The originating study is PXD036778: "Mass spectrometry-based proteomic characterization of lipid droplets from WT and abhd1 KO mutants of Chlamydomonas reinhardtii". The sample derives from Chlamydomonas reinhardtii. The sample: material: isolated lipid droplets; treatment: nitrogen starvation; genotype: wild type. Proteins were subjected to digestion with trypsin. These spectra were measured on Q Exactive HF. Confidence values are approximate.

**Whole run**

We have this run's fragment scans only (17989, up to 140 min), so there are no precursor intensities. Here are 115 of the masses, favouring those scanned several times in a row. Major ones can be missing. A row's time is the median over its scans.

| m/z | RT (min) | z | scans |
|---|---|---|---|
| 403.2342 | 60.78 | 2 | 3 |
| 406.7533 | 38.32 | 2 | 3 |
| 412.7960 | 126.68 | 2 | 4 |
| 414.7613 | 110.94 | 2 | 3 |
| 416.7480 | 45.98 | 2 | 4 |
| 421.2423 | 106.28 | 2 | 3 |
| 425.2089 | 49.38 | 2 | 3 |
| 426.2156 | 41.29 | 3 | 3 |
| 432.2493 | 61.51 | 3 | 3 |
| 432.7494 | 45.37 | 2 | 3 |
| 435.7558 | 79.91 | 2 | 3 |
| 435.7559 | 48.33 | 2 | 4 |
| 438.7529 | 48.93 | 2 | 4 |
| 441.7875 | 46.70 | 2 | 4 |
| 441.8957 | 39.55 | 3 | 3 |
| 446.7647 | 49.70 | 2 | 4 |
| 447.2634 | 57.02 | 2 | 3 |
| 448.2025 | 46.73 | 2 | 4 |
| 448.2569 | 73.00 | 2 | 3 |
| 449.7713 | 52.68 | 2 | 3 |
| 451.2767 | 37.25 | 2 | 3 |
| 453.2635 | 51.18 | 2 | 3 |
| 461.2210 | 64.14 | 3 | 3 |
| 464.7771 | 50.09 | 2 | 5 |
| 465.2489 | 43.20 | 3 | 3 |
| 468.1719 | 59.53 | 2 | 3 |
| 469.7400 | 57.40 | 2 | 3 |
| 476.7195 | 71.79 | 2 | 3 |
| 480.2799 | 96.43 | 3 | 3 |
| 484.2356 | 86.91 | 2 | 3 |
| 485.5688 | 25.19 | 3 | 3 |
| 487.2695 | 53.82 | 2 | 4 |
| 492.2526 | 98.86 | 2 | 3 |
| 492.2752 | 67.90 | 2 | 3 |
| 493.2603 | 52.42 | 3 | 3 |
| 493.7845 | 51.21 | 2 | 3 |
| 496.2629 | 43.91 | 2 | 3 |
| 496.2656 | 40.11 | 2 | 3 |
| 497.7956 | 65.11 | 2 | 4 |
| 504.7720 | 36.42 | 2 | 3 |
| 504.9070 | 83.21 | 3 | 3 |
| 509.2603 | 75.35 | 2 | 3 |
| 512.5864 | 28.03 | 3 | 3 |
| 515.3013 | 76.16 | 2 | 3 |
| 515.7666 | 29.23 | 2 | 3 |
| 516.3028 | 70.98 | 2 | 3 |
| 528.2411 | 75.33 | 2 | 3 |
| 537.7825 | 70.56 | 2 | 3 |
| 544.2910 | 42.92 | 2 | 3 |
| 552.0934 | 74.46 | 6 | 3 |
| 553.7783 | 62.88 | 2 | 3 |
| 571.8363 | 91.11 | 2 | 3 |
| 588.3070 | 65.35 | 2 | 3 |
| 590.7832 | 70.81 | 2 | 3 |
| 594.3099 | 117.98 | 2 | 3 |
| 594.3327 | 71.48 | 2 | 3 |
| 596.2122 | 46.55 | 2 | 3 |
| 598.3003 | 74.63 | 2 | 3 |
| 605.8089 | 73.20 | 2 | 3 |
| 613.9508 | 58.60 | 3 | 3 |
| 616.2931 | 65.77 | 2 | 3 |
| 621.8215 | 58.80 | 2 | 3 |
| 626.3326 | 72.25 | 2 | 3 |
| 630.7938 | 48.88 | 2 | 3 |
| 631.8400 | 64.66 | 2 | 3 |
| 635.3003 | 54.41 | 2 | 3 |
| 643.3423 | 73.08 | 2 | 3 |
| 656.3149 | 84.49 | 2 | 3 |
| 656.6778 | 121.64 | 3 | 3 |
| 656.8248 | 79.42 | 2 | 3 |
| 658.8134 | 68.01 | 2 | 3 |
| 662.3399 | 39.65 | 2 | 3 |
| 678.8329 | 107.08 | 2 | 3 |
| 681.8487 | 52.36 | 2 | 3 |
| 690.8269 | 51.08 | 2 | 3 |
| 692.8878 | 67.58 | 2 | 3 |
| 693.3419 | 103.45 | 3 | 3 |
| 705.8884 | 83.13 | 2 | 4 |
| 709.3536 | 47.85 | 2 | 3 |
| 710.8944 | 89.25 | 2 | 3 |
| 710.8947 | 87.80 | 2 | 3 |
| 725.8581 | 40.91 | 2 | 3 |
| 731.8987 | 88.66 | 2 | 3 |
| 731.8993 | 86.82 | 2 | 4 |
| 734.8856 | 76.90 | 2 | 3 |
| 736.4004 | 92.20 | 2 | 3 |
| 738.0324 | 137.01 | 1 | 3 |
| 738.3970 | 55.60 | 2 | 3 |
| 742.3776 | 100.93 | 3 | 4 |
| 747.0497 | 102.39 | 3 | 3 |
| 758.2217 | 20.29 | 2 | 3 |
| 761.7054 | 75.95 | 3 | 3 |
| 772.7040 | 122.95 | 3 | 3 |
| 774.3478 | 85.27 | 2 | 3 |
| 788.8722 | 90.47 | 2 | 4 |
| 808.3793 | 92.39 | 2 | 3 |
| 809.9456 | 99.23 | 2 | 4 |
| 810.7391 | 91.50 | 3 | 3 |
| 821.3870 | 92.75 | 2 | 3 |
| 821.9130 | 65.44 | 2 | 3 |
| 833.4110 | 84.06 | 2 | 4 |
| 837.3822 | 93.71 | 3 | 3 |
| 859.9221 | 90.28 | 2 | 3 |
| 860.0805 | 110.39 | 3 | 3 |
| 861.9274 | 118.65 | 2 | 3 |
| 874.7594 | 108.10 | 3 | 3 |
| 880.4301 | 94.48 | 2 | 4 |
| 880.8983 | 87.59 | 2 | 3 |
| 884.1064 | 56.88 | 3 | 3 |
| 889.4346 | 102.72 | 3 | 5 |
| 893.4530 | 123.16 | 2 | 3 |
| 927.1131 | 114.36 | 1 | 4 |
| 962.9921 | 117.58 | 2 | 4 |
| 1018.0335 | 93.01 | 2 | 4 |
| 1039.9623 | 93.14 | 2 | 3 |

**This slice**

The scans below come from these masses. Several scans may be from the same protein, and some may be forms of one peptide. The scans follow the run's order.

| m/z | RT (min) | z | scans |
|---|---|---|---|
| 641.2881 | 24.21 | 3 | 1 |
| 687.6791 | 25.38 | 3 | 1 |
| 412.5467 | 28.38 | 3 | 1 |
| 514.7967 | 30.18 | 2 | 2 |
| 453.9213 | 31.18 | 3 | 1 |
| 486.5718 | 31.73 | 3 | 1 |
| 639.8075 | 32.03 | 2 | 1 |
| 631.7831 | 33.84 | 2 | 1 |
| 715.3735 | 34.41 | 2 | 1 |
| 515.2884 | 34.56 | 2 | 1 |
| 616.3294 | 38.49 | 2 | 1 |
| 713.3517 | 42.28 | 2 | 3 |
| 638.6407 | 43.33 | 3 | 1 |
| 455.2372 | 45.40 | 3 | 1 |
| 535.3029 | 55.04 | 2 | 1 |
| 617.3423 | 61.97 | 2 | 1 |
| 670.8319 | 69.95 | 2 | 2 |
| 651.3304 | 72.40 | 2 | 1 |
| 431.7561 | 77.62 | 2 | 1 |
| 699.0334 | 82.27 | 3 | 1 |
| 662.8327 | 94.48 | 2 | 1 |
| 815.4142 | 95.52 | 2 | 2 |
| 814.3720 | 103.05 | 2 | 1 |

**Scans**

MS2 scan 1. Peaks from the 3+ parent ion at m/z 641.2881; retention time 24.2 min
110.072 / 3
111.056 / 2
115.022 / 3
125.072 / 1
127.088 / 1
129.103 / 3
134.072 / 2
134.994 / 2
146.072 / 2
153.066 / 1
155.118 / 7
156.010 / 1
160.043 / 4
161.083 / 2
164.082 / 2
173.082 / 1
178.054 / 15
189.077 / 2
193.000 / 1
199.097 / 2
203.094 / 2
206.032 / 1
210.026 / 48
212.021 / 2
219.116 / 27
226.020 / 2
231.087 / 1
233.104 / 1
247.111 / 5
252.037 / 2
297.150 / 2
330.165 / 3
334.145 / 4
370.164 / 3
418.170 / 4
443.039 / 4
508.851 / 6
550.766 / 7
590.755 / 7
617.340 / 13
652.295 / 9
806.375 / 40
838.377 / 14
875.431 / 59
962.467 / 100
Interpreted peaks:
| m/z | ion |
|---|---|
| 617.340 | y6 |
| 875.431 | y9 |
| 962.467 | y10 |
| 652.295 | y13++ |
| 838.377 | y17++ |
| 247.111 | b2 |
| 334.145 | b3 |
| 806.375 | y17-CH4SO++ |
| 219.116 | a2 |
| 110.072 | H immonium |
Candidate: M[Oxidation]VSGVEM[Oxidation]GHSGSNGGLTNR, good

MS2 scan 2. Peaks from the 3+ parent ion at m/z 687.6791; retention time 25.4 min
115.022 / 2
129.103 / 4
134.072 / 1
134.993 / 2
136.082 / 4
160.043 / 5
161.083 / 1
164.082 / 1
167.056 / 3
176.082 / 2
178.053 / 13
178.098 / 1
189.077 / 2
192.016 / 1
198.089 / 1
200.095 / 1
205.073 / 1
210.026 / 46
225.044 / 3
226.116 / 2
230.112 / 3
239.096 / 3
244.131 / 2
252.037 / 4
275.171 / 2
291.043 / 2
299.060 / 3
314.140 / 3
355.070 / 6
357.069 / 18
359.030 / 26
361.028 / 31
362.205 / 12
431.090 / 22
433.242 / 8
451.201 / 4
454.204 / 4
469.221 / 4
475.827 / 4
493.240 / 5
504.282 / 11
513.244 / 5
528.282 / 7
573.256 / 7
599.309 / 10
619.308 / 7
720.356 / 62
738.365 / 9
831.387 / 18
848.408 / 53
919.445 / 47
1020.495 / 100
Interpreted peaks:
| m/z | ion |
|---|---|
| 275.171 | y3 |
| 362.205 | y4 |
| 433.242 | y5 |
| 504.282 | y6 |
| 619.308 | y7 |
| 720.356 | y8 |
| 848.408 | y9 |
| 919.445 | y10 |
| 1020.495 | y11 |
| 528.282 | b5 |
| 599.309 | b6 |
| 129.103 | y1-H2O |
| 244.131 | y6-NH3++ |
| 831.387 | y9-NH3 |
| 230.112 | internal TQ |
Candidate: VDKNAAVNTQTAQTDAASGAK, firm

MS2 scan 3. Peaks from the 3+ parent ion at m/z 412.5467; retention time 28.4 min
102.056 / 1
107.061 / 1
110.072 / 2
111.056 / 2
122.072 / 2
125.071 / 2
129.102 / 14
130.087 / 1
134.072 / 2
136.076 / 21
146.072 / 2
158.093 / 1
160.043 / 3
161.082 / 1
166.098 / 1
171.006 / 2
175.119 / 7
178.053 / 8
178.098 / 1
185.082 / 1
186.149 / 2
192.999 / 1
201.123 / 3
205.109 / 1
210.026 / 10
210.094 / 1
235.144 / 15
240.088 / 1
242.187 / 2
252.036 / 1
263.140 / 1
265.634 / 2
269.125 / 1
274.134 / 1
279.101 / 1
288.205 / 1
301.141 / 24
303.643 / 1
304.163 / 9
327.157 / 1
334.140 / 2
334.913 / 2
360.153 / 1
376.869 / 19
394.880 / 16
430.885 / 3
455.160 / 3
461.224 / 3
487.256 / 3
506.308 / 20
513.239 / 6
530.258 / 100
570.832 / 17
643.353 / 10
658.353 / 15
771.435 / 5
Interpreted peaks:
| m/z | ion |
|---|---|
| 175.119 | y1 |
| 304.163 | y2 |
| 530.258 | y4 |
| 265.634 | y4++ |
| 658.353 | y5 |
| 771.435 | y6 |
| 487.256 | y8++ |
| 263.140 | b2 |
| 158.093 | y1-NH3 |
| 513.239 | y4-NH3 |
| 235.144 | a2 |
| 242.187 | internal LK |
| 102.056 | E immonium |
| 136.076 | Y immonium |
Candidate: YVSDLKPEER, firm

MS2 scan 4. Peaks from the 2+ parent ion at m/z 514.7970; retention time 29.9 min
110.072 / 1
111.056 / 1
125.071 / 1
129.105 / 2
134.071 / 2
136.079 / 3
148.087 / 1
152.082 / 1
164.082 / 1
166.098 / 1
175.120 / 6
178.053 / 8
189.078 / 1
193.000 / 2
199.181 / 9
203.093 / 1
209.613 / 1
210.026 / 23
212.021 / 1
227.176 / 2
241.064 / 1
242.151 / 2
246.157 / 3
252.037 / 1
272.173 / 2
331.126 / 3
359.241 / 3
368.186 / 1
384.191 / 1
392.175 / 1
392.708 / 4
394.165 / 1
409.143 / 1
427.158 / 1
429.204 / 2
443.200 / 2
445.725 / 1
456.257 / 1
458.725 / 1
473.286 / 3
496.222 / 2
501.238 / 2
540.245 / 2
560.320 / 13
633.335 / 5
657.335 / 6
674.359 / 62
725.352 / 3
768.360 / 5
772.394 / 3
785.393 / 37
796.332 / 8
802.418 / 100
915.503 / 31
Interpreted peaks:
| m/z | ion |
|---|---|
| 175.120 | y1 |
| 246.157 | y2 |
| 359.241 | y3 |
| 473.286 | y4 |
| 560.320 | y5 |
| 674.359 | y6 |
| 802.418 | y7 |
| 915.503 | y8 |
| 227.176 | b2 |
| 456.257 | y4-NH3 |
| 657.335 | y6-NH3 |
| 785.393 | y7-NH3 |
| 392.708 | y7-H2O++ |
| 199.181 | a2 |
| 242.151 | internal LQ |
Candidate: ILQNSNLAR, firm

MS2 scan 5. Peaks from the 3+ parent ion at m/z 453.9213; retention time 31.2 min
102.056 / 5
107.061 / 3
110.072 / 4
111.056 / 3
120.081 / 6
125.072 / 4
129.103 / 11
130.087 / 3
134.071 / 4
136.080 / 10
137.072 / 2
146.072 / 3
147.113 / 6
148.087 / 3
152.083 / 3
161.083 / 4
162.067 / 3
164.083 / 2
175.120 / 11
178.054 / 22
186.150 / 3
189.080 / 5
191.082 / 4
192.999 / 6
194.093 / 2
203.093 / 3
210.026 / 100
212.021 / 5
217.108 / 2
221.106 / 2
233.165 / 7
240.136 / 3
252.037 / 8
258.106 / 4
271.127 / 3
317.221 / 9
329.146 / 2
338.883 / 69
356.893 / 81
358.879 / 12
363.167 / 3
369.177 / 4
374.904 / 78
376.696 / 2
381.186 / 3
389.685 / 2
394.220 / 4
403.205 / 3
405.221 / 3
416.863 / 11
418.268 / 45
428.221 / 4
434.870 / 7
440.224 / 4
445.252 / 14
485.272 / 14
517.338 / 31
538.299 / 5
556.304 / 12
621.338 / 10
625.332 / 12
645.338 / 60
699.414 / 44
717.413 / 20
Interpreted peaks:
| m/z | ion |
|---|---|
| 147.113 | y1 |
| 317.221 | y3 |
| 418.268 | y4 |
| 517.338 | y5 |
| 717.413 | y7 |
| 485.272 | b4 |
| 556.304 | b5 |
| 129.103 | y1-H2O |
| 130.087 | y1-NH3 |
| 699.414 | y7-H2O |
| 394.220 | y8-NH3++ |
| 538.299 | b5-H2O |
| 625.332 | b6-H2O |
| 329.146 | internal QEA |
| 102.056 | E immonium |
Candidate: KVQEASAEVTGLK, firm

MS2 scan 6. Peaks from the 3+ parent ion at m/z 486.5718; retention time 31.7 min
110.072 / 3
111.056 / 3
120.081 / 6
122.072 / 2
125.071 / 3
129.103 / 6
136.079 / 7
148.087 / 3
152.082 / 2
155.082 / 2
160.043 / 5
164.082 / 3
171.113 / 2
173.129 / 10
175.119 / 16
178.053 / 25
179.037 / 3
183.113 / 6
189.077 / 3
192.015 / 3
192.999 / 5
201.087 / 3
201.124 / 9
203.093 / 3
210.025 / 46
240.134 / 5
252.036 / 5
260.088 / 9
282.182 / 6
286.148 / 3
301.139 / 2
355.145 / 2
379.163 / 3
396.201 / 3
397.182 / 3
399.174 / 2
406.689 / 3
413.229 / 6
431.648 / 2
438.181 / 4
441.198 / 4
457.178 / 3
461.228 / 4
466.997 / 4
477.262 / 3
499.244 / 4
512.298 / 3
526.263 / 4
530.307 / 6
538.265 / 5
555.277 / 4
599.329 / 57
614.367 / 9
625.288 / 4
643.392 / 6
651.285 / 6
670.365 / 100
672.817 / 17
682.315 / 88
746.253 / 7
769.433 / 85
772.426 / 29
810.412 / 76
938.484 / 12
Interpreted peaks:
| m/z | ion |
|---|---|
| 175.119 | y1 |
| 538.265 | y4 |
| 625.288 | y5 |
| 682.315 | y6 |
| 810.412 | y7 |
| 938.484 | y8 |
| 672.817 | y12++ |
| 201.124 | b2 |
| 286.148 | y2-H2O |
| 461.228 | y8-NH3++ |
| 183.113 | b2-H2O |
| 240.134 | b3-H2O |
| 173.129 | a2 |
| 260.088 | internal SGD |
| 379.163 | internal GSYA |
| 120.081 | F immonium |
Candidate: ISGDFQKGSYAER, firm

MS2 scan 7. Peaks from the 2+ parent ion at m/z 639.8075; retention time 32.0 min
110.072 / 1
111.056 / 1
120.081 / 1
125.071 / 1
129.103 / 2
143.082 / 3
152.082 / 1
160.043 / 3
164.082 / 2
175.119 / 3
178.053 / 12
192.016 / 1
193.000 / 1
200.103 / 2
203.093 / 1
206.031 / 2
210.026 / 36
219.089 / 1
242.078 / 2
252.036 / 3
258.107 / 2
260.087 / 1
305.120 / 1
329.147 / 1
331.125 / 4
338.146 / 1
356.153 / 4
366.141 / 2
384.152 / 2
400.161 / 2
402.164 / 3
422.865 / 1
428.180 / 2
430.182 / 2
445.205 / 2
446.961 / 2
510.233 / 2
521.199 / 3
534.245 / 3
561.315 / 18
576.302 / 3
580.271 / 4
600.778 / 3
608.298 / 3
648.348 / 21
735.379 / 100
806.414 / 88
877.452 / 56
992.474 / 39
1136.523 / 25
Interpreted peaks:
| m/z | ion |
|---|---|
| 175.119 | y1 |
| 561.315 | y5 |
| 648.348 | y6 |
| 735.379 | y7 |
| 806.414 | y8 |
| 877.452 | y9 |
| 992.474 | y10 |
| 1136.523 | y12 |
| 143.082 | b2 |
| 200.103 | b3 |
| 402.164 | b5 |
| 125.071 | b2-H2O |
| 384.152 | b5-H2O |
| 242.078 | internal GSD-H2O |
| 258.107 | internal DAA |
| 260.087 | internal GSD |
| 331.125 | internal AGSD |
| 120.081 | F immonium |
Candidate: AAGSDAASSPAFAR, firm

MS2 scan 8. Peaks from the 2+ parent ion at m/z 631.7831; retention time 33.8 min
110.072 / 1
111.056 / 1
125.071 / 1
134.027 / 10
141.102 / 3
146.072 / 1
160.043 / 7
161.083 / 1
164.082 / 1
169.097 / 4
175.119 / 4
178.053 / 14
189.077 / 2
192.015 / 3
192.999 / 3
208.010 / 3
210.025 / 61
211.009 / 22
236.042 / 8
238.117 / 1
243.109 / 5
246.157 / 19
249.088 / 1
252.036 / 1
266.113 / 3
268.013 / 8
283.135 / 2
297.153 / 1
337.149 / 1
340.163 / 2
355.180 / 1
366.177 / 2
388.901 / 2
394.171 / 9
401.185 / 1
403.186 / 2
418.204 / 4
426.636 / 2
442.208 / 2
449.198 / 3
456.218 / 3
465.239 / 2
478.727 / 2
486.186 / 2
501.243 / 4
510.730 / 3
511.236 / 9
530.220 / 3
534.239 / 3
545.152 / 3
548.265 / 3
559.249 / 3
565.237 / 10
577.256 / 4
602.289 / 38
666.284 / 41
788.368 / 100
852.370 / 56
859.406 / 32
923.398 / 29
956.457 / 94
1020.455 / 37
Interpreted peaks:
| m/z | ion |
|---|---|
| 175.119 | y1 |
| 246.157 | y2 |
| 418.204 | y4 |
| 565.237 | y5 |
| 666.284 | y6 |
| 852.370 | y7 |
| 923.398 | y8 |
| 1020.455 | y9 |
| 510.730 | y9++ |
| 243.109 | b3 |
| 340.163 | b4 |
| 401.185 | y4-NH3 |
| 501.243 | y5-CH4SO |
| 602.289 | y6-CH4SO |
| 788.368 | y7-CH4SO |
| 859.406 | y8-CH4SO |
| 956.457 | y9-CH4SO |
| 559.249 | y10-NH3++ |
| 111.056 | b2-H2O |
| 394.171 | b5-NH3 |
Candidate: GANPAWTM[Oxidation]GDAR, firm

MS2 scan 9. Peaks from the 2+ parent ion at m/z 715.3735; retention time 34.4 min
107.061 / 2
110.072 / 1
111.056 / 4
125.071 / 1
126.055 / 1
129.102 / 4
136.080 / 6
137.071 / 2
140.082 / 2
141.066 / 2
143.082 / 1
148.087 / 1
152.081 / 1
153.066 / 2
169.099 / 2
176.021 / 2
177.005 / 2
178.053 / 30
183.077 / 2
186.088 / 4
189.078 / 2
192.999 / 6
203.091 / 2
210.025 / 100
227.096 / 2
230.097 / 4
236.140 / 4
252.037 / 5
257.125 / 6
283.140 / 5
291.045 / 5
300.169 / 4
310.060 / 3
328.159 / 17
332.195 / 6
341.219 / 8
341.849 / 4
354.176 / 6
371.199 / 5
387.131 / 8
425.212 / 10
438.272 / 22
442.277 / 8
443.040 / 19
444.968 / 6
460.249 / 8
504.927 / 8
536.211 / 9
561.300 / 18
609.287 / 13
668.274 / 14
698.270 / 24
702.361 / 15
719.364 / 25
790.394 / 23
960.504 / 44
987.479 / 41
Interpreted peaks:
| m/z | ion |
|---|---|
| 332.195 | y4 |
| 460.249 | y6 |
| 561.300 | y7 |
| 719.364 | y9 |
| 790.394 | y10 |
| 960.504 | y12 |
| 186.088 | b3 |
| 257.125 | b4 |
| 328.159 | b5 |
| 129.102 | y1-H2O |
Candidate: GGAAAAAGLAGTTGAGGAK, firm

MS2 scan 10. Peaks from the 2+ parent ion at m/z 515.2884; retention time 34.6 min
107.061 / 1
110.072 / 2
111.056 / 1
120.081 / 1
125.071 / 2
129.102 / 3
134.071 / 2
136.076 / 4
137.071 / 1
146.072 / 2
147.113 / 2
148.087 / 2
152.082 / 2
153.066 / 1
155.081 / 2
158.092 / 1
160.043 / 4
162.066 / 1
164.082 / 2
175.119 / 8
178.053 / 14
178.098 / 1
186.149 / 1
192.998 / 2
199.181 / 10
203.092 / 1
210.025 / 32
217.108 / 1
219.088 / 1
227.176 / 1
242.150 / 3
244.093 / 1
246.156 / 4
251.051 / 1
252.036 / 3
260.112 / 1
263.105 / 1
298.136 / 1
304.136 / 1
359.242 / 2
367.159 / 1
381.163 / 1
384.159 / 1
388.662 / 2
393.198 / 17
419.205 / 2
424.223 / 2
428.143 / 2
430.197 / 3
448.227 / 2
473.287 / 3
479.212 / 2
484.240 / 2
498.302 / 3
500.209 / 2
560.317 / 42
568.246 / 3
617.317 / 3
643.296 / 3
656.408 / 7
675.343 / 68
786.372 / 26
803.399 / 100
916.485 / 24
Compared with scan 4, the neutral mass is about 0.98 Da heavier. Recurring here: that scan's b2, y1, y2, y3, y4 and y5. Shifted by that mass: scan 4's y6 to 675.343, y7 to 803.399, y8 to 916.485.
Interpreted peaks:
| m/z | ion |
|---|---|
| 175.119 | y1 |
| 246.156 | y2 |
| 359.242 | y3 |
| 473.287 | y4 |
| 560.317 | y5 |
| 675.343 | y6 |
| 803.399 | y7 |
| 916.485 | y8 |
| 227.176 | b2 |
| 158.092 | y1-NH3 |
| 786.372 | y7-NH3 |
| 393.198 | y7-H2O++ |
| 199.181 | a2 |
| 242.150 | internal LQ |
| 244.093 | internal QN[Deamidated] |
| 430.197 | internal N[Deamidated]SNL |
Candidate: ILQN[Deamidated]SNLAR, firm

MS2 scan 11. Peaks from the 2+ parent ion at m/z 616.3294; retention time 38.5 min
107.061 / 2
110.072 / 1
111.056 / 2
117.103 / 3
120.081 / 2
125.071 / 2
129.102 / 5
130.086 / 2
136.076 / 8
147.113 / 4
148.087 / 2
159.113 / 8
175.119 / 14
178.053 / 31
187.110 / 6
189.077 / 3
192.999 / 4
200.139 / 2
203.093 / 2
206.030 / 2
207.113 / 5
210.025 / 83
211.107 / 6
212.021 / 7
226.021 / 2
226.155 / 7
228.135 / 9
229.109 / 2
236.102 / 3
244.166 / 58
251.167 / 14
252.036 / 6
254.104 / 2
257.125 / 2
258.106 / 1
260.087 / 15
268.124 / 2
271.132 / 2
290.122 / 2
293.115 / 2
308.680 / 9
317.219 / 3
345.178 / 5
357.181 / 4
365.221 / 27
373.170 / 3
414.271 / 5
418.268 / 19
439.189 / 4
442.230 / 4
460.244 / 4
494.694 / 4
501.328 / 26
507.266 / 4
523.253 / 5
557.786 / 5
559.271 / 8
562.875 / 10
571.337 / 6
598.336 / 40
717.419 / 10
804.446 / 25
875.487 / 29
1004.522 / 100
Compared with scan 5, this peptide measures about 128.10 Da lighter. Shared peaks include scan 5's y1, y3, y4 and y7. Shifted by that mass: that scan's b4 to 357.181 (b3 here).
Interpreted peaks:
| m/z | ion |
|---|---|
| 147.113 | y1 |
| 317.219 | y3 |
| 418.268 | y4 |
| 717.419 | y7 |
| 804.446 | y8 |
| 875.487 | y9 |
| 1004.522 | y10 |
| 228.135 | b2 |
| 357.181 | b3 |
| 129.102 | y1-H2O |
| 130.086 | y1-NH3 |
| 557.786 | y11-H2O++ |
| 211.107 | b2-NH3 |
| 200.139 | a2 |
Candidate: VQEASAEVTGLK, firm

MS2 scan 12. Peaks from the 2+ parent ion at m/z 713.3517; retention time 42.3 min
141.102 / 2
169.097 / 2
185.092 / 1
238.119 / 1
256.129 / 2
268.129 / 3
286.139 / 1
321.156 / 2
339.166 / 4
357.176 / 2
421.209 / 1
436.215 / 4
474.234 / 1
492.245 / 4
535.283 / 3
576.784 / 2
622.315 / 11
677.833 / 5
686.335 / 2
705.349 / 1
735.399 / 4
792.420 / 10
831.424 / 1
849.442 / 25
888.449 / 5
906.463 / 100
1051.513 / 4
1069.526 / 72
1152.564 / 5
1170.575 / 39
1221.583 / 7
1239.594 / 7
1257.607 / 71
Interpreted peaks:
| m/z | ion |
|---|---|
| 436.215 | y4 |
| 535.283 | y5 |
| 622.315 | y6 |
| 735.399 | y7 |
| 792.420 | y8 |
| 849.442 | y9 |
| 906.463 | y10 |
| 1069.526 | y11 |
| 1170.575 | y12 |
| 1257.607 | y13 |
| 677.833 | y14++ |
| 169.097 | b2 |
| 256.129 | b3 |
| 357.176 | b4 |
| 831.424 | y9-H2O |
| 888.449 | y10-H2O |
| 1051.513 | y11-H2O |
| 1152.564 | y12-H2O |
| 576.784 | y12-H2O++ |
| 1239.594 | y13-H2O |
| 238.119 | b3-H2O |
| 339.166 | b4-H2O |
| 141.102 | a2 |
| 185.092 | internal PS |
| 268.129 | internal PST-H2O |
| 286.139 | internal PST |
Candidate: APSTYGGGLSVSSSR, firm

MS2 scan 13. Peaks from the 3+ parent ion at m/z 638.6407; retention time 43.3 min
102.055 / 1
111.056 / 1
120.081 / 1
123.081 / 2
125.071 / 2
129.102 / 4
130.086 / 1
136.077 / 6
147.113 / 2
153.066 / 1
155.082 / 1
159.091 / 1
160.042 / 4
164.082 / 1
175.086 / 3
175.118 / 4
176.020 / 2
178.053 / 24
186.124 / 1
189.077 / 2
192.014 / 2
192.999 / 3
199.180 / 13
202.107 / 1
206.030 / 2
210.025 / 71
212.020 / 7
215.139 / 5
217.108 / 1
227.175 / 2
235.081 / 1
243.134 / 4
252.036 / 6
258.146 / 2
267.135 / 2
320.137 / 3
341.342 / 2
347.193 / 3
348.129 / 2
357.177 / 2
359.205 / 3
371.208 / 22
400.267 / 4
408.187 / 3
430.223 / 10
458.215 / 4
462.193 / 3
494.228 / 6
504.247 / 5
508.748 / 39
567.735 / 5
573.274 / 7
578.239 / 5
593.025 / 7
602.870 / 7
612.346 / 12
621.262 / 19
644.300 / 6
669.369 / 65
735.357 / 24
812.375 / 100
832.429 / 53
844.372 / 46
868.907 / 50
Interpreted peaks:
| m/z | ion |
|---|---|
| 147.113 | y1 |
| 347.193 | y3 |
| 494.228 | y4 |
| 844.372 | y13++ |
| 227.175 | b2 |
| 129.102 | y1-H2O |
| 130.086 | y1-NH3 |
| 258.146 | y2-H2O |
| 812.375 | y13-CH4SO++ |
| 573.274 | b9-H2O++ |
| 199.180 | a2 |
| 102.055 | E immonium |
| 136.077 | Y immonium |
Candidate: ILNEMRDQYEKM[Oxidation]AEK, tentative; or ILNEM[Oxidation]RDQYEKMAEK, tentative

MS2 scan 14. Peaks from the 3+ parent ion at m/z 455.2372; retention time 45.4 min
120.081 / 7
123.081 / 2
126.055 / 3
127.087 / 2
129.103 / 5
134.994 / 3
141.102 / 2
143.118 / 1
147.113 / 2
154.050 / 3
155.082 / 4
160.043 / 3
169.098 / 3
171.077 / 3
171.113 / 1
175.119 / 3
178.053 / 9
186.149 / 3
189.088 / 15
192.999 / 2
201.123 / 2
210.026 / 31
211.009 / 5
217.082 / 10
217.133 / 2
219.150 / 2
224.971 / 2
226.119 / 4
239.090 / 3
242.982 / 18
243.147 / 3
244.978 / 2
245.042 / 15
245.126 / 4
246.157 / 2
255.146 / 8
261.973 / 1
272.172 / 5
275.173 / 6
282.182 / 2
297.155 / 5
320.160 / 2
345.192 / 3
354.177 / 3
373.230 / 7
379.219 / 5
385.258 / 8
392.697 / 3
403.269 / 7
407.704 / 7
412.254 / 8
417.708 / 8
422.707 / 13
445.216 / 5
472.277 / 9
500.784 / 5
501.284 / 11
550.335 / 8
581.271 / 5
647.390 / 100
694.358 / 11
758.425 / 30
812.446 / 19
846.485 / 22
Interpreted peaks:
| m/z | ion |
|---|---|
| 147.113 | y1 |
| 275.173 | y3 |
| 403.269 | y4 |
| 550.335 | y5 |
| 647.390 | y6 |
| 846.485 | y8 |
| 472.277 | y9++ |
| 500.784 | y10++ |
| 217.082 | b2 |
| 129.103 | y1-H2O |
| 201.123 | y2-NH3 |
| 385.258 | y4-H2O |
| 758.425 | y7-NH3 |
| 189.088 | a2 |
| 127.087 | internal GP-CO |
| 141.102 | internal PA-CO |
| 155.082 | internal GP |
| 169.098 | internal PA |
| 226.119 | internal QP |
| 297.155 | internal PAQ |
| 354.177 | internal GPAQ |
| 501.284 | internal QPFK |
| 120.081 | F immonium |
Candidate: SEFGPAQPFKGAK, firm

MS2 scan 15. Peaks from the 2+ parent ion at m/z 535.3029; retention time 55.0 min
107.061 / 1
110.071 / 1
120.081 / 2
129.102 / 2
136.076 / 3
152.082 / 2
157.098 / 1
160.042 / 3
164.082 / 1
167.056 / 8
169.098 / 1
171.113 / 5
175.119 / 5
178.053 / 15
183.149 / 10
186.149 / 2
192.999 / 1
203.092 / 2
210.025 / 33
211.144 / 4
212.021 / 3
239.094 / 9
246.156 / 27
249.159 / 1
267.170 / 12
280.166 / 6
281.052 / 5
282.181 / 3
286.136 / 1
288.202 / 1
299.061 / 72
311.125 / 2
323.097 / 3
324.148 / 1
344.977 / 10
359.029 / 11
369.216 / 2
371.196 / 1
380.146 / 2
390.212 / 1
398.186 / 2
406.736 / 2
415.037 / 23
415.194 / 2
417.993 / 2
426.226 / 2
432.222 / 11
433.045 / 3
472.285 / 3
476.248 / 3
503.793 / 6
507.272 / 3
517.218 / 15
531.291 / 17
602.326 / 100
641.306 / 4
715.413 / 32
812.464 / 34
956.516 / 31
Interpreted peaks:
| m/z | ion |
|---|---|
| 175.119 | y1 |
| 246.156 | y2 |
| 432.222 | y4 |
| 531.291 | y5 |
| 602.326 | y6 |
| 715.413 | y7 |
| 812.464 | y8 |
| 406.736 | y8++ |
| 956.516 | y10 |
| 171.113 | b2 |
| 415.194 | y4-NH3 |
| 183.149 | internal PI-CO |
| 211.144 | internal PI |
| 282.181 | internal PIA |
| 369.216 | internal SPIA |
Candidate: LGSPIAVADAR, firm

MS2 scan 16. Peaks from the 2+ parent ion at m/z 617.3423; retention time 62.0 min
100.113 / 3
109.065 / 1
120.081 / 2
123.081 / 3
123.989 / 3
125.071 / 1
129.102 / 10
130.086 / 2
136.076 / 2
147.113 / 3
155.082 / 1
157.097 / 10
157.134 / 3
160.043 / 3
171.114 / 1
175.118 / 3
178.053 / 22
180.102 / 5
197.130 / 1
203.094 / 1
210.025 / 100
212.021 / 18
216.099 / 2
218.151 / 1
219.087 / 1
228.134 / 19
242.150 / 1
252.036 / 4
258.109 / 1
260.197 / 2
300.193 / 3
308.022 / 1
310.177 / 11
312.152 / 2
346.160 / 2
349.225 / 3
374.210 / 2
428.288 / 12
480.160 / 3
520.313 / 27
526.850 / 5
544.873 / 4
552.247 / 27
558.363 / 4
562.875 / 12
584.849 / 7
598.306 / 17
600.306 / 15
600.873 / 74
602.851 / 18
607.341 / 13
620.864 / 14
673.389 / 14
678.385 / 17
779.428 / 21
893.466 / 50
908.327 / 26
Interpreted peaks:
| m/z | ion |
|---|---|
| 147.113 | y1 |
| 310.177 | y2 |
| 520.313 | y4 |
| 607.341 | y5 |
| 678.385 | y6 |
| 779.428 | y7 |
| 893.466 | y8 |
| 157.097 | b2 |
| 228.134 | b3 |
| 130.086 | y1-NH3 |
| 129.102 | a2 |
| 374.210 | internal PIY |
| 136.076 | Y immonium |
Candidate: GVALNTASPIYK, good

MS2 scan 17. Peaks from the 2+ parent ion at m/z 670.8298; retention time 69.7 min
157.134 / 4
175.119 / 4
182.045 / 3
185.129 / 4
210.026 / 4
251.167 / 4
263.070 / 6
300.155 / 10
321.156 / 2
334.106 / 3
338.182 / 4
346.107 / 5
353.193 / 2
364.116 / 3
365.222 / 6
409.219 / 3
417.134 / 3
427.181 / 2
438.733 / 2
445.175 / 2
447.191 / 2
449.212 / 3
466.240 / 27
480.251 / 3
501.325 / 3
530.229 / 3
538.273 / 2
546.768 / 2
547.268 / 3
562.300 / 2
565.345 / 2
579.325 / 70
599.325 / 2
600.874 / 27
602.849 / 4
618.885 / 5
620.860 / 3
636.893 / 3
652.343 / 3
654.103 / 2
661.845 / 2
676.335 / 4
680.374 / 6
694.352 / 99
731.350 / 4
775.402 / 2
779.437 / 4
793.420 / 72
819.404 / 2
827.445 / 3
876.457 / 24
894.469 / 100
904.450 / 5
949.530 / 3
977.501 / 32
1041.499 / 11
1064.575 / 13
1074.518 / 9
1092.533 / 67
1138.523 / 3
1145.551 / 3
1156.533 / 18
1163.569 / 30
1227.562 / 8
Interpreted peaks:
| m/z | ion |
|---|---|
| 175.119 | y1 |
| 338.182 | y2 |
| 409.219 | y3 |
| 466.240 | y4 |
| 579.325 | y5 |
| 694.352 | y6 |
| 793.420 | y7 |
| 894.469 | y8 |
| 1041.499 | y9 |
| 1156.533 | y10 |
| 1227.562 | y11 |
| 185.129 | b2 |
| 300.155 | b3 |
| 447.191 | b4 |
| 321.156 | y2-NH3 |
| 449.212 | y4-NH3 |
| 562.300 | y5-NH3 |
| 676.335 | y6-H2O |
| 775.402 | y7-H2O |
| 876.457 | y8-H2O |
| 438.733 | y8-H2O++ |
| 977.501 | y9-CH4SO |
| 1092.533 | y10-CH4SO |
| 1138.523 | y10-H2O |
| 1163.569 | y11-CH4SO |
| 530.229 | b5-H2O |
| 157.134 | a2 |
| 263.070 | internal DM[Oxidation] |
| 334.106 | internal ADM[Oxidation] |
| 346.107 | internal DM[Oxidation]T-H2O |
| 364.116 | internal DM[Oxidation]T |
Candidate: LADM[Oxidation]TVDLGAYR, firm

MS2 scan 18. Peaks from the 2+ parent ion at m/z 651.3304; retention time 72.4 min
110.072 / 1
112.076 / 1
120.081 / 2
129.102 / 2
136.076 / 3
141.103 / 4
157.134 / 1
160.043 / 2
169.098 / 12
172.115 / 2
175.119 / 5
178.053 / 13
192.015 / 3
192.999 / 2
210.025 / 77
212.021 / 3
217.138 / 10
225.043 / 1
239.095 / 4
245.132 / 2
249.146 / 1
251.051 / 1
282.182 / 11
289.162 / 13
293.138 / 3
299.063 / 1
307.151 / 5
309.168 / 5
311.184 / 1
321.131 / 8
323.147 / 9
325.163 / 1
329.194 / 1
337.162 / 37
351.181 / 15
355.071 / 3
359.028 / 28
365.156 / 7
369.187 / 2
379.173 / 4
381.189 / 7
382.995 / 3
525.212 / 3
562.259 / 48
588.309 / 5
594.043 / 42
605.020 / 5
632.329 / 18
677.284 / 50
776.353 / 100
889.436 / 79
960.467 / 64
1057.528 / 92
Interpreted peaks:
| m/z | ion |
|---|---|
| 175.119 | y1 |
| 289.162 | y2 |
| 562.259 | y5 |
| 677.284 | y6 |
| 776.353 | y7 |
| 889.436 | y8 |
| 960.467 | y9 |
| 1057.528 | y10 |
| 245.132 | b2 |
| 217.138 | a2 |
| 141.103 | internal PA-CO |
| 169.098 | internal PA |
| 282.182 | internal LPA |
Candidate: MLPAIVDASDNR, firm

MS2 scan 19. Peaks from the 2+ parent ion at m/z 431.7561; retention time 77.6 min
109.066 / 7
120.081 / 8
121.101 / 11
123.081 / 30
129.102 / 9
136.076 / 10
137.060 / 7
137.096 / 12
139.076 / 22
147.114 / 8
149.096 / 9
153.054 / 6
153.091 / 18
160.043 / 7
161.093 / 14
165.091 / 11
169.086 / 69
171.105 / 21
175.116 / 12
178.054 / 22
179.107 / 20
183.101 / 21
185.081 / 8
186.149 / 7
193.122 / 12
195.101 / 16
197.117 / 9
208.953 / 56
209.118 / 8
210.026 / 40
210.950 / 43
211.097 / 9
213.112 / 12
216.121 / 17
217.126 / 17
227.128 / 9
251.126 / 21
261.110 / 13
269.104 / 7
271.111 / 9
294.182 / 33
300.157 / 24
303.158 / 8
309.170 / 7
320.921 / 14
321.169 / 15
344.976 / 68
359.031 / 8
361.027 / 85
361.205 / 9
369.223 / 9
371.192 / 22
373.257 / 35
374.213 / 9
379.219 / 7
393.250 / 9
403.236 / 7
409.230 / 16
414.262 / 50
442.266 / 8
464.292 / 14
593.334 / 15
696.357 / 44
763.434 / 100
Interpreted peaks:
| m/z | ion |
|---|---|
| 147.114 | y1 |
| 294.182 | y2 |
| 393.250 | y3 |
| 464.292 | y4 |
| 593.334 | y5 |
| 763.434 | y7 |
| 129.102 | a2 |
| 120.081 | F immonium |
Candidate: VGIEAVFK, firm

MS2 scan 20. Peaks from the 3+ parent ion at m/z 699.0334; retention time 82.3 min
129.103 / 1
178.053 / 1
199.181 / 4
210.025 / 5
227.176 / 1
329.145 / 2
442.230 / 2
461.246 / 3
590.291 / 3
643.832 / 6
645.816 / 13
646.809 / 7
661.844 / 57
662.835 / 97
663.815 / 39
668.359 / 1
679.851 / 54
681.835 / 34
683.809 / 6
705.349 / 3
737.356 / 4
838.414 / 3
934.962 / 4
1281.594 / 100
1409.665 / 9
Interpreted peaks:
| m/z | ion |
|---|---|
| 461.246 | y4 |
| 590.291 | y5 |
| 737.356 | y6 |
| 838.414 | y7 |
| 1281.594 | y11 |
| 1409.665 | y12 |
| 705.349 | y12++ |
| 934.962 | y17++ |
| 227.176 | b2 |
| 199.181 | a2 |
Candidate: LLSGTTLKPSVC[Carbamidomethyl]TFEATNR, good

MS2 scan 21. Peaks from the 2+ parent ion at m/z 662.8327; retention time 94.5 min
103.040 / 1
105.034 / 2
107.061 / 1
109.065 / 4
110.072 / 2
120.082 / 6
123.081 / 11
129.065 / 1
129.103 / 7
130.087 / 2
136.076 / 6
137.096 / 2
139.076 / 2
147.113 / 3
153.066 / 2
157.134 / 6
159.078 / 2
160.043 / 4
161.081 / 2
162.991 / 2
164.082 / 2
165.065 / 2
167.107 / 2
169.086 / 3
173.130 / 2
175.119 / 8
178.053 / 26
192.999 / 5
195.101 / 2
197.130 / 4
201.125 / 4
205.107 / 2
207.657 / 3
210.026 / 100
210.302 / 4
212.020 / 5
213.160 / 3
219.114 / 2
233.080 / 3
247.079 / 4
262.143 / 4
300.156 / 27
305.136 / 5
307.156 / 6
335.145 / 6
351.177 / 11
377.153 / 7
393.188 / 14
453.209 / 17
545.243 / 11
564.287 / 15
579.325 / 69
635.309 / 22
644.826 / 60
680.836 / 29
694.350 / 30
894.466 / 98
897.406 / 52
Compared with scan 17, this peptide measures about 15.99 Da lighter. Shared peaks include that scan's b3, y1, y5, y6 and y8.
Interpreted peaks:
| m/z | ion |
|---|---|
| 175.119 | y1 |
| 579.325 | y5 |
| 694.350 | y6 |
| 894.466 | y8 |
| 300.156 | b3 |
| 157.134 | a2 |
| 136.076 | Y immonium |
Candidate: LADMTVDLGAYR, good

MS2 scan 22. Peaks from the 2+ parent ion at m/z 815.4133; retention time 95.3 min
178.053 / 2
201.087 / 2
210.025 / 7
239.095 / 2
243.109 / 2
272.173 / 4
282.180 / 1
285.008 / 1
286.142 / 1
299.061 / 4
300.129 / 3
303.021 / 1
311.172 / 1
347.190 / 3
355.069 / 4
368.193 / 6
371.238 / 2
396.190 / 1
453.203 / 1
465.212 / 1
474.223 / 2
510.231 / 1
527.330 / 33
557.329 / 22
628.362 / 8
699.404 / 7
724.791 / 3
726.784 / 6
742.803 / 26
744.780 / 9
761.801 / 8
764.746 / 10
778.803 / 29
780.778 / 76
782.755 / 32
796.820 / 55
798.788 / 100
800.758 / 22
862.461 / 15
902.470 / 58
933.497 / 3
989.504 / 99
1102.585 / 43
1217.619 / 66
Interpreted peaks:
| m/z | ion |
|---|---|
| 272.173 | y2 |
| 371.238 | y3 |
| 527.330 | y5 |
| 902.470 | y8 |
| 989.504 | y9 |
| 1102.585 | y10 |
| 1217.619 | y11 |
| 243.109 | b3 |
| 300.129 | b4 |
| 396.190 | b5-NH3 |
| 510.231 | b6-H2O |
Candidate: GGQGLDISPYN[Deamidated]GVVPR, good

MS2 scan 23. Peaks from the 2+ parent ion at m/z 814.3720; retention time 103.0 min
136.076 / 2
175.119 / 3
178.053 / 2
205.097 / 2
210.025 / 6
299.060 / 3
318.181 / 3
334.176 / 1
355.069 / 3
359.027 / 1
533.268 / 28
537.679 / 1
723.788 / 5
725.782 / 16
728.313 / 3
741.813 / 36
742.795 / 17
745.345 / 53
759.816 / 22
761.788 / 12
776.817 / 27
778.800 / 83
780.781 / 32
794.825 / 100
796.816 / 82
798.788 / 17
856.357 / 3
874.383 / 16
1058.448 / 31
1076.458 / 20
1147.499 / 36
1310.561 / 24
Interpreted peaks: none made
Candidate: unassigned

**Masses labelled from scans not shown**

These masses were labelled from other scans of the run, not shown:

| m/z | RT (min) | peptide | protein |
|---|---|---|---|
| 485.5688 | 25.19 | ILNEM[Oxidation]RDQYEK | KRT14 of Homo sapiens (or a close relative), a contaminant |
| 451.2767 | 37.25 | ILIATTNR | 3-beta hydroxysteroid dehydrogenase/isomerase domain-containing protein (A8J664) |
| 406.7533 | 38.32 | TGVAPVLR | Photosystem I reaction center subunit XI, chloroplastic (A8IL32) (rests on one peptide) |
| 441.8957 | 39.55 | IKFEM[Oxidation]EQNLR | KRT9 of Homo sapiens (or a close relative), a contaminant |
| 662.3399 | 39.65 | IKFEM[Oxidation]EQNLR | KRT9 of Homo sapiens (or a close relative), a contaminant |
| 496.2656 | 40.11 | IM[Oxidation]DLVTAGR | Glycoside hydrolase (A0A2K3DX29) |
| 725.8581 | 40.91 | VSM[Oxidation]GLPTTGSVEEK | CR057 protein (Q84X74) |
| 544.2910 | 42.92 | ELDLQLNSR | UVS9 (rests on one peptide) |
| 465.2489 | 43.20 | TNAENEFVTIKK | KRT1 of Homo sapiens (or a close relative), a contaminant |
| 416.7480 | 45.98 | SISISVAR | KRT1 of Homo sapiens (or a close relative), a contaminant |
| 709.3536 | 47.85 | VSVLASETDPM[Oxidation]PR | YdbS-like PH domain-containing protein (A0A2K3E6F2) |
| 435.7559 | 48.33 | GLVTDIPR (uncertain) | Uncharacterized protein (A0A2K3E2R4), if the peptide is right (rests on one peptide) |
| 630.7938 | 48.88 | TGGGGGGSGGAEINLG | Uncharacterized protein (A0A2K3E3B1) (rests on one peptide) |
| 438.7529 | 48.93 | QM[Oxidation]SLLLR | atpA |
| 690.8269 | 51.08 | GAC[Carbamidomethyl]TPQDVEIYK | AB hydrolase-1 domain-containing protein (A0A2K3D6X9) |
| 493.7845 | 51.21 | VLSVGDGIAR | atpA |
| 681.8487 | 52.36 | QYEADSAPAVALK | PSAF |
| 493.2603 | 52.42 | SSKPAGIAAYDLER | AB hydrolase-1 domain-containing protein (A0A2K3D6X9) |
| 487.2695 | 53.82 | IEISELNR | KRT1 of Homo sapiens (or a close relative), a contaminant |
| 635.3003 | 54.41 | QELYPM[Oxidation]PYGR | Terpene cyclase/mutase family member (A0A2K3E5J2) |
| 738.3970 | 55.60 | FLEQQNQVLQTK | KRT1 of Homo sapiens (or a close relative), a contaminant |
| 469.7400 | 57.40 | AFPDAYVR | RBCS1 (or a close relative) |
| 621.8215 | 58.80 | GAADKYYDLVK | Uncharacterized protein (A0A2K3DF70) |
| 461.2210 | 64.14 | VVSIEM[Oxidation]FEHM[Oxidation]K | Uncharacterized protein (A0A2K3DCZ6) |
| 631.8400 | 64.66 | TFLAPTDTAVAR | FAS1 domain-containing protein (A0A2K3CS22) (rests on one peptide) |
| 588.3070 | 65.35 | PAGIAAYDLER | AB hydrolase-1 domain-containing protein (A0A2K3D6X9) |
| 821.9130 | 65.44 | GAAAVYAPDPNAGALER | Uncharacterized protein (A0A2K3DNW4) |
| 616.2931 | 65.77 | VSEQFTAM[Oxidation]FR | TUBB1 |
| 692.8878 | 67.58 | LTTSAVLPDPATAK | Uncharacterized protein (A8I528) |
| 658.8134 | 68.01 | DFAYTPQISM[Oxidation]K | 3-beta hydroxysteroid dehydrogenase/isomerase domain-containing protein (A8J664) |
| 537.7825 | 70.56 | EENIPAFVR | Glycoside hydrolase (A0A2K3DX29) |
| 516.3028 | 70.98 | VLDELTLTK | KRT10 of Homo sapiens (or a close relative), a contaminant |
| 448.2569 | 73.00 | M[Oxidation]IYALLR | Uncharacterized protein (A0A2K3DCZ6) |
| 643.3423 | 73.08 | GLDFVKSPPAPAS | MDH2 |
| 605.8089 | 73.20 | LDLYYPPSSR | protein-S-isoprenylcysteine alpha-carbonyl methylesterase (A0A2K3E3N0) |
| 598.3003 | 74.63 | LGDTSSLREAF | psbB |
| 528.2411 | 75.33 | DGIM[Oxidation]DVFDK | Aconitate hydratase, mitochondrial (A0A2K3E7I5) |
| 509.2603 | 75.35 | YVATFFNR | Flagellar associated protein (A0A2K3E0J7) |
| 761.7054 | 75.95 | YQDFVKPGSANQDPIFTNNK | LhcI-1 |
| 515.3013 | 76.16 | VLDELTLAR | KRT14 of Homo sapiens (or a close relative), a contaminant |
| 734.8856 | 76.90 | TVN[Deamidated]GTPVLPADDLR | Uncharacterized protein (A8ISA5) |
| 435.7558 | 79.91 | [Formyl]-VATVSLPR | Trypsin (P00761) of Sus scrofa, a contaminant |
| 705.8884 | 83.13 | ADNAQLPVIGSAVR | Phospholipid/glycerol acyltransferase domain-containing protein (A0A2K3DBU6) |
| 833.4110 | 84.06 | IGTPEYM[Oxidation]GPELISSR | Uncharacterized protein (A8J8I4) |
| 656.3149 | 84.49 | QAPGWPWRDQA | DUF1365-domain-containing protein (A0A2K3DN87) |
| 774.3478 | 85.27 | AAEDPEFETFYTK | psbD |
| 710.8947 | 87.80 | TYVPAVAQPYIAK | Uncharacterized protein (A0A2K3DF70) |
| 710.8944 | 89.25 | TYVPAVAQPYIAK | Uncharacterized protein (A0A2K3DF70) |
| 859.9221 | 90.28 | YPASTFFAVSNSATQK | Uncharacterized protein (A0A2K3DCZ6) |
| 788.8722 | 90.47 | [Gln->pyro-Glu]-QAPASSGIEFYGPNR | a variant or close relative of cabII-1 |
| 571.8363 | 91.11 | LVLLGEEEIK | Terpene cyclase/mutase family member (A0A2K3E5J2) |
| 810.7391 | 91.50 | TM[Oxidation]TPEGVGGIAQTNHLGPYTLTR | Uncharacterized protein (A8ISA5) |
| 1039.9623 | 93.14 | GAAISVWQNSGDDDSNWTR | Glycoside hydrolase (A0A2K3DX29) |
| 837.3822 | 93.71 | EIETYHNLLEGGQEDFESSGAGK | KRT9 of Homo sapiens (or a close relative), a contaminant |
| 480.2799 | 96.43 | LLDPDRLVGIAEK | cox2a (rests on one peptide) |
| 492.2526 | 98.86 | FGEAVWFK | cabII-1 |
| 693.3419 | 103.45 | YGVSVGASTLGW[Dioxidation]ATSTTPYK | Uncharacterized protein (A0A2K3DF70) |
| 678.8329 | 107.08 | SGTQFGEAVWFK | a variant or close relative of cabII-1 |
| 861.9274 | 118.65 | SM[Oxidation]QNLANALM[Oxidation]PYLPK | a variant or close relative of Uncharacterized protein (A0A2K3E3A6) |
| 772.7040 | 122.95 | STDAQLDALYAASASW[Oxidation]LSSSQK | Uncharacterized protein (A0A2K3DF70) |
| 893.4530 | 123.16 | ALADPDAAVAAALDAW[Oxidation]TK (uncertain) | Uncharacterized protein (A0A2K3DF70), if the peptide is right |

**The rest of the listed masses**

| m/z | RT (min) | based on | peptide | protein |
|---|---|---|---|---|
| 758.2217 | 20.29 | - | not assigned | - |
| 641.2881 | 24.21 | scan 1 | M[Oxidation]VSGVEM[Oxidation]GHSGSNGGLTNR | protein-S-isoprenylcysteine alpha-carbonyl methylesterase (A0A2K3E3N0) |
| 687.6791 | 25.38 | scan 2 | VDKNAAVNTQTAQTDAASGAK | Ysc84 actin-binding domain-containing protein (A0A2K3DW14) |
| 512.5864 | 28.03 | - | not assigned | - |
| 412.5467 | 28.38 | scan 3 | YVSDLKPEER | Ppc1 |
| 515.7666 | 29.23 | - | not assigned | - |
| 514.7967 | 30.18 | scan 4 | ILQNSNLAR | LAO1 |
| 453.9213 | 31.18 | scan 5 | KVQEASAEVTGLK | GST N-terminal domain-containing protein (A0A2K3DMQ1) |
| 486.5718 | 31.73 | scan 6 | ISGDFQKGSYAER | transketolase (A8IAN1) |
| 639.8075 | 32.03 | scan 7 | AAGSDAASSPAFAR | Uncharacterized protein (A0A2K3CNK7) |
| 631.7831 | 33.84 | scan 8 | GANPAWTM[Oxidation]GDAR | Phospholipid/glycerol acyltransferase domain-containing protein (A0A2K3DBU6) |
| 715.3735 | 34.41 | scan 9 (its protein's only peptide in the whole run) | GGAAAAAGLAGTTGAGGAK | PAM (rests on one peptide) |
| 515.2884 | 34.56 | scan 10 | ILQN[Deamidated]SNLAR | LAO1 |
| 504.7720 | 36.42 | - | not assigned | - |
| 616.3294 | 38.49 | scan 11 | VQEASAEVTGLK | GST N-terminal domain-containing protein (A0A2K3DMQ1) |
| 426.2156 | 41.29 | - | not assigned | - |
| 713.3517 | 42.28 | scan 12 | APSTYGGGLSVSSSR | KRT14 of Homo sapiens (or a close relative), a contaminant |
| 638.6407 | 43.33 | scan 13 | ILNEMRDQYEKM[Oxidation]AEK (site uncertain) | KRT14 of Homo sapiens (or a close relative), a contaminant |
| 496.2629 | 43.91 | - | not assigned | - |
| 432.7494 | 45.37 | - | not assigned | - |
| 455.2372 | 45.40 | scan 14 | SEFGPAQPFKGAK | Adenosylhomocysteinase (A8IXE0) |
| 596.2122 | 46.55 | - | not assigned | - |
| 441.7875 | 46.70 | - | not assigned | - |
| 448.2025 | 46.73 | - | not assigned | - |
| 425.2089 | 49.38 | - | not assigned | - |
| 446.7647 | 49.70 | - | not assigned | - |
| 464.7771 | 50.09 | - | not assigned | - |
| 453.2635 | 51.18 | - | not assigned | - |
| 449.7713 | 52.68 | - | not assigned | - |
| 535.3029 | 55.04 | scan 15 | LGSPIAVADAR | Uncharacterized protein (A0A2K3CNK7) |
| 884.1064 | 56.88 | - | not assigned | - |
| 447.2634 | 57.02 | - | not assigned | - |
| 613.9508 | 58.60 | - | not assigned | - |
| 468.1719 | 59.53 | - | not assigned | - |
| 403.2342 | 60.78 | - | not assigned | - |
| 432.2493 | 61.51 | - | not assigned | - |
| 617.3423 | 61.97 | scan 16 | GVALNTASPIYK | Uncharacterized protein (A0A2K3CNK7) |
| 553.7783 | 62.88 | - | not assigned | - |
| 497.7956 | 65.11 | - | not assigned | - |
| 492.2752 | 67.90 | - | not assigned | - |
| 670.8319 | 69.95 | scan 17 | LADM[Oxidation]TVDLGAYR | LAO1 |
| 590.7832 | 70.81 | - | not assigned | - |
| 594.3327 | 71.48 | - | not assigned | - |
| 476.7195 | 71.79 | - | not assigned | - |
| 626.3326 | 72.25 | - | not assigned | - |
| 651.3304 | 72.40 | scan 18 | MLPAIVDASDNR | ATP6 |
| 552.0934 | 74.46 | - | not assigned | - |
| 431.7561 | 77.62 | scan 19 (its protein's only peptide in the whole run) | VGIEAVFK | acetylglutamate kinase (A8HPI1) (rests on one peptide) |
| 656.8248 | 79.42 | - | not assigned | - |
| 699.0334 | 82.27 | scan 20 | LLSGTTLKPSVC[Carbamidomethyl]TFEATNR | LAO1 |
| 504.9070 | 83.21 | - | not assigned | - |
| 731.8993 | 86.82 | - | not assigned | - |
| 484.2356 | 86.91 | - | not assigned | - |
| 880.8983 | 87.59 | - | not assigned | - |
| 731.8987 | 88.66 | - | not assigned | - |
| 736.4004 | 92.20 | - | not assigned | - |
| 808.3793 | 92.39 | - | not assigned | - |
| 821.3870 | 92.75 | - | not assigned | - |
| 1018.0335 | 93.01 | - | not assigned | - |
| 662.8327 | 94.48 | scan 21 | LADMTVDLGAYR | LAO1 |
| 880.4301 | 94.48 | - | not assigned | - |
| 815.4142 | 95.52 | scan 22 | GGQGLDISPYN[Deamidated]GVVPR | LAO1 |
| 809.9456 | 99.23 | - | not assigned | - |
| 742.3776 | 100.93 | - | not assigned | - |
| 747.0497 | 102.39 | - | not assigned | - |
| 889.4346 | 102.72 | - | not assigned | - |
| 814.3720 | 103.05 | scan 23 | not assigned | - |
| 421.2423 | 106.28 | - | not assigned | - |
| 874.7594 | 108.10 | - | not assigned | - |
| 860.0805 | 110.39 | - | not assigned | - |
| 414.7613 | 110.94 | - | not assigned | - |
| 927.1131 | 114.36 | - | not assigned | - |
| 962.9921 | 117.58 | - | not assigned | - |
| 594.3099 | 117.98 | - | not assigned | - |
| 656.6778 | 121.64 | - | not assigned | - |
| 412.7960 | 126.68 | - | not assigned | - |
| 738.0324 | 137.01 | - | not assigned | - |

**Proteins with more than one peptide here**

- Scans 4, 10, 17, 20, 21 and 22: 4 peptides of L-amino acid oxidase catalytic subunit M[alpha] (LAO1, O04923). These scans cover residues 70-88, 102-113, 227-235 and 332-347 of its 560 residues.
- Scans 5 and 11: 2 peptides of GST N-terminal domain-containing protein (CHLRE_06g261500v5, A0A2K3DMQ1). These scans cover residues 107-119 of its 324 residues.
- Scans 7, 15 and 16: 3 peptides of Uncharacterized protein (CHLRE_18g750047v5, A0A2K3CNK7). These scans cover residues 850-874 and 3754-3765 of its 4534 residues.
- Scans 12 and 13: 2 peptides of Keratin, type I cytoskeletal 14 (KRT14, P02533, Homo sapiens), a common contaminant. These scans cover residues 42-56 and 283-297 of its 472 residues.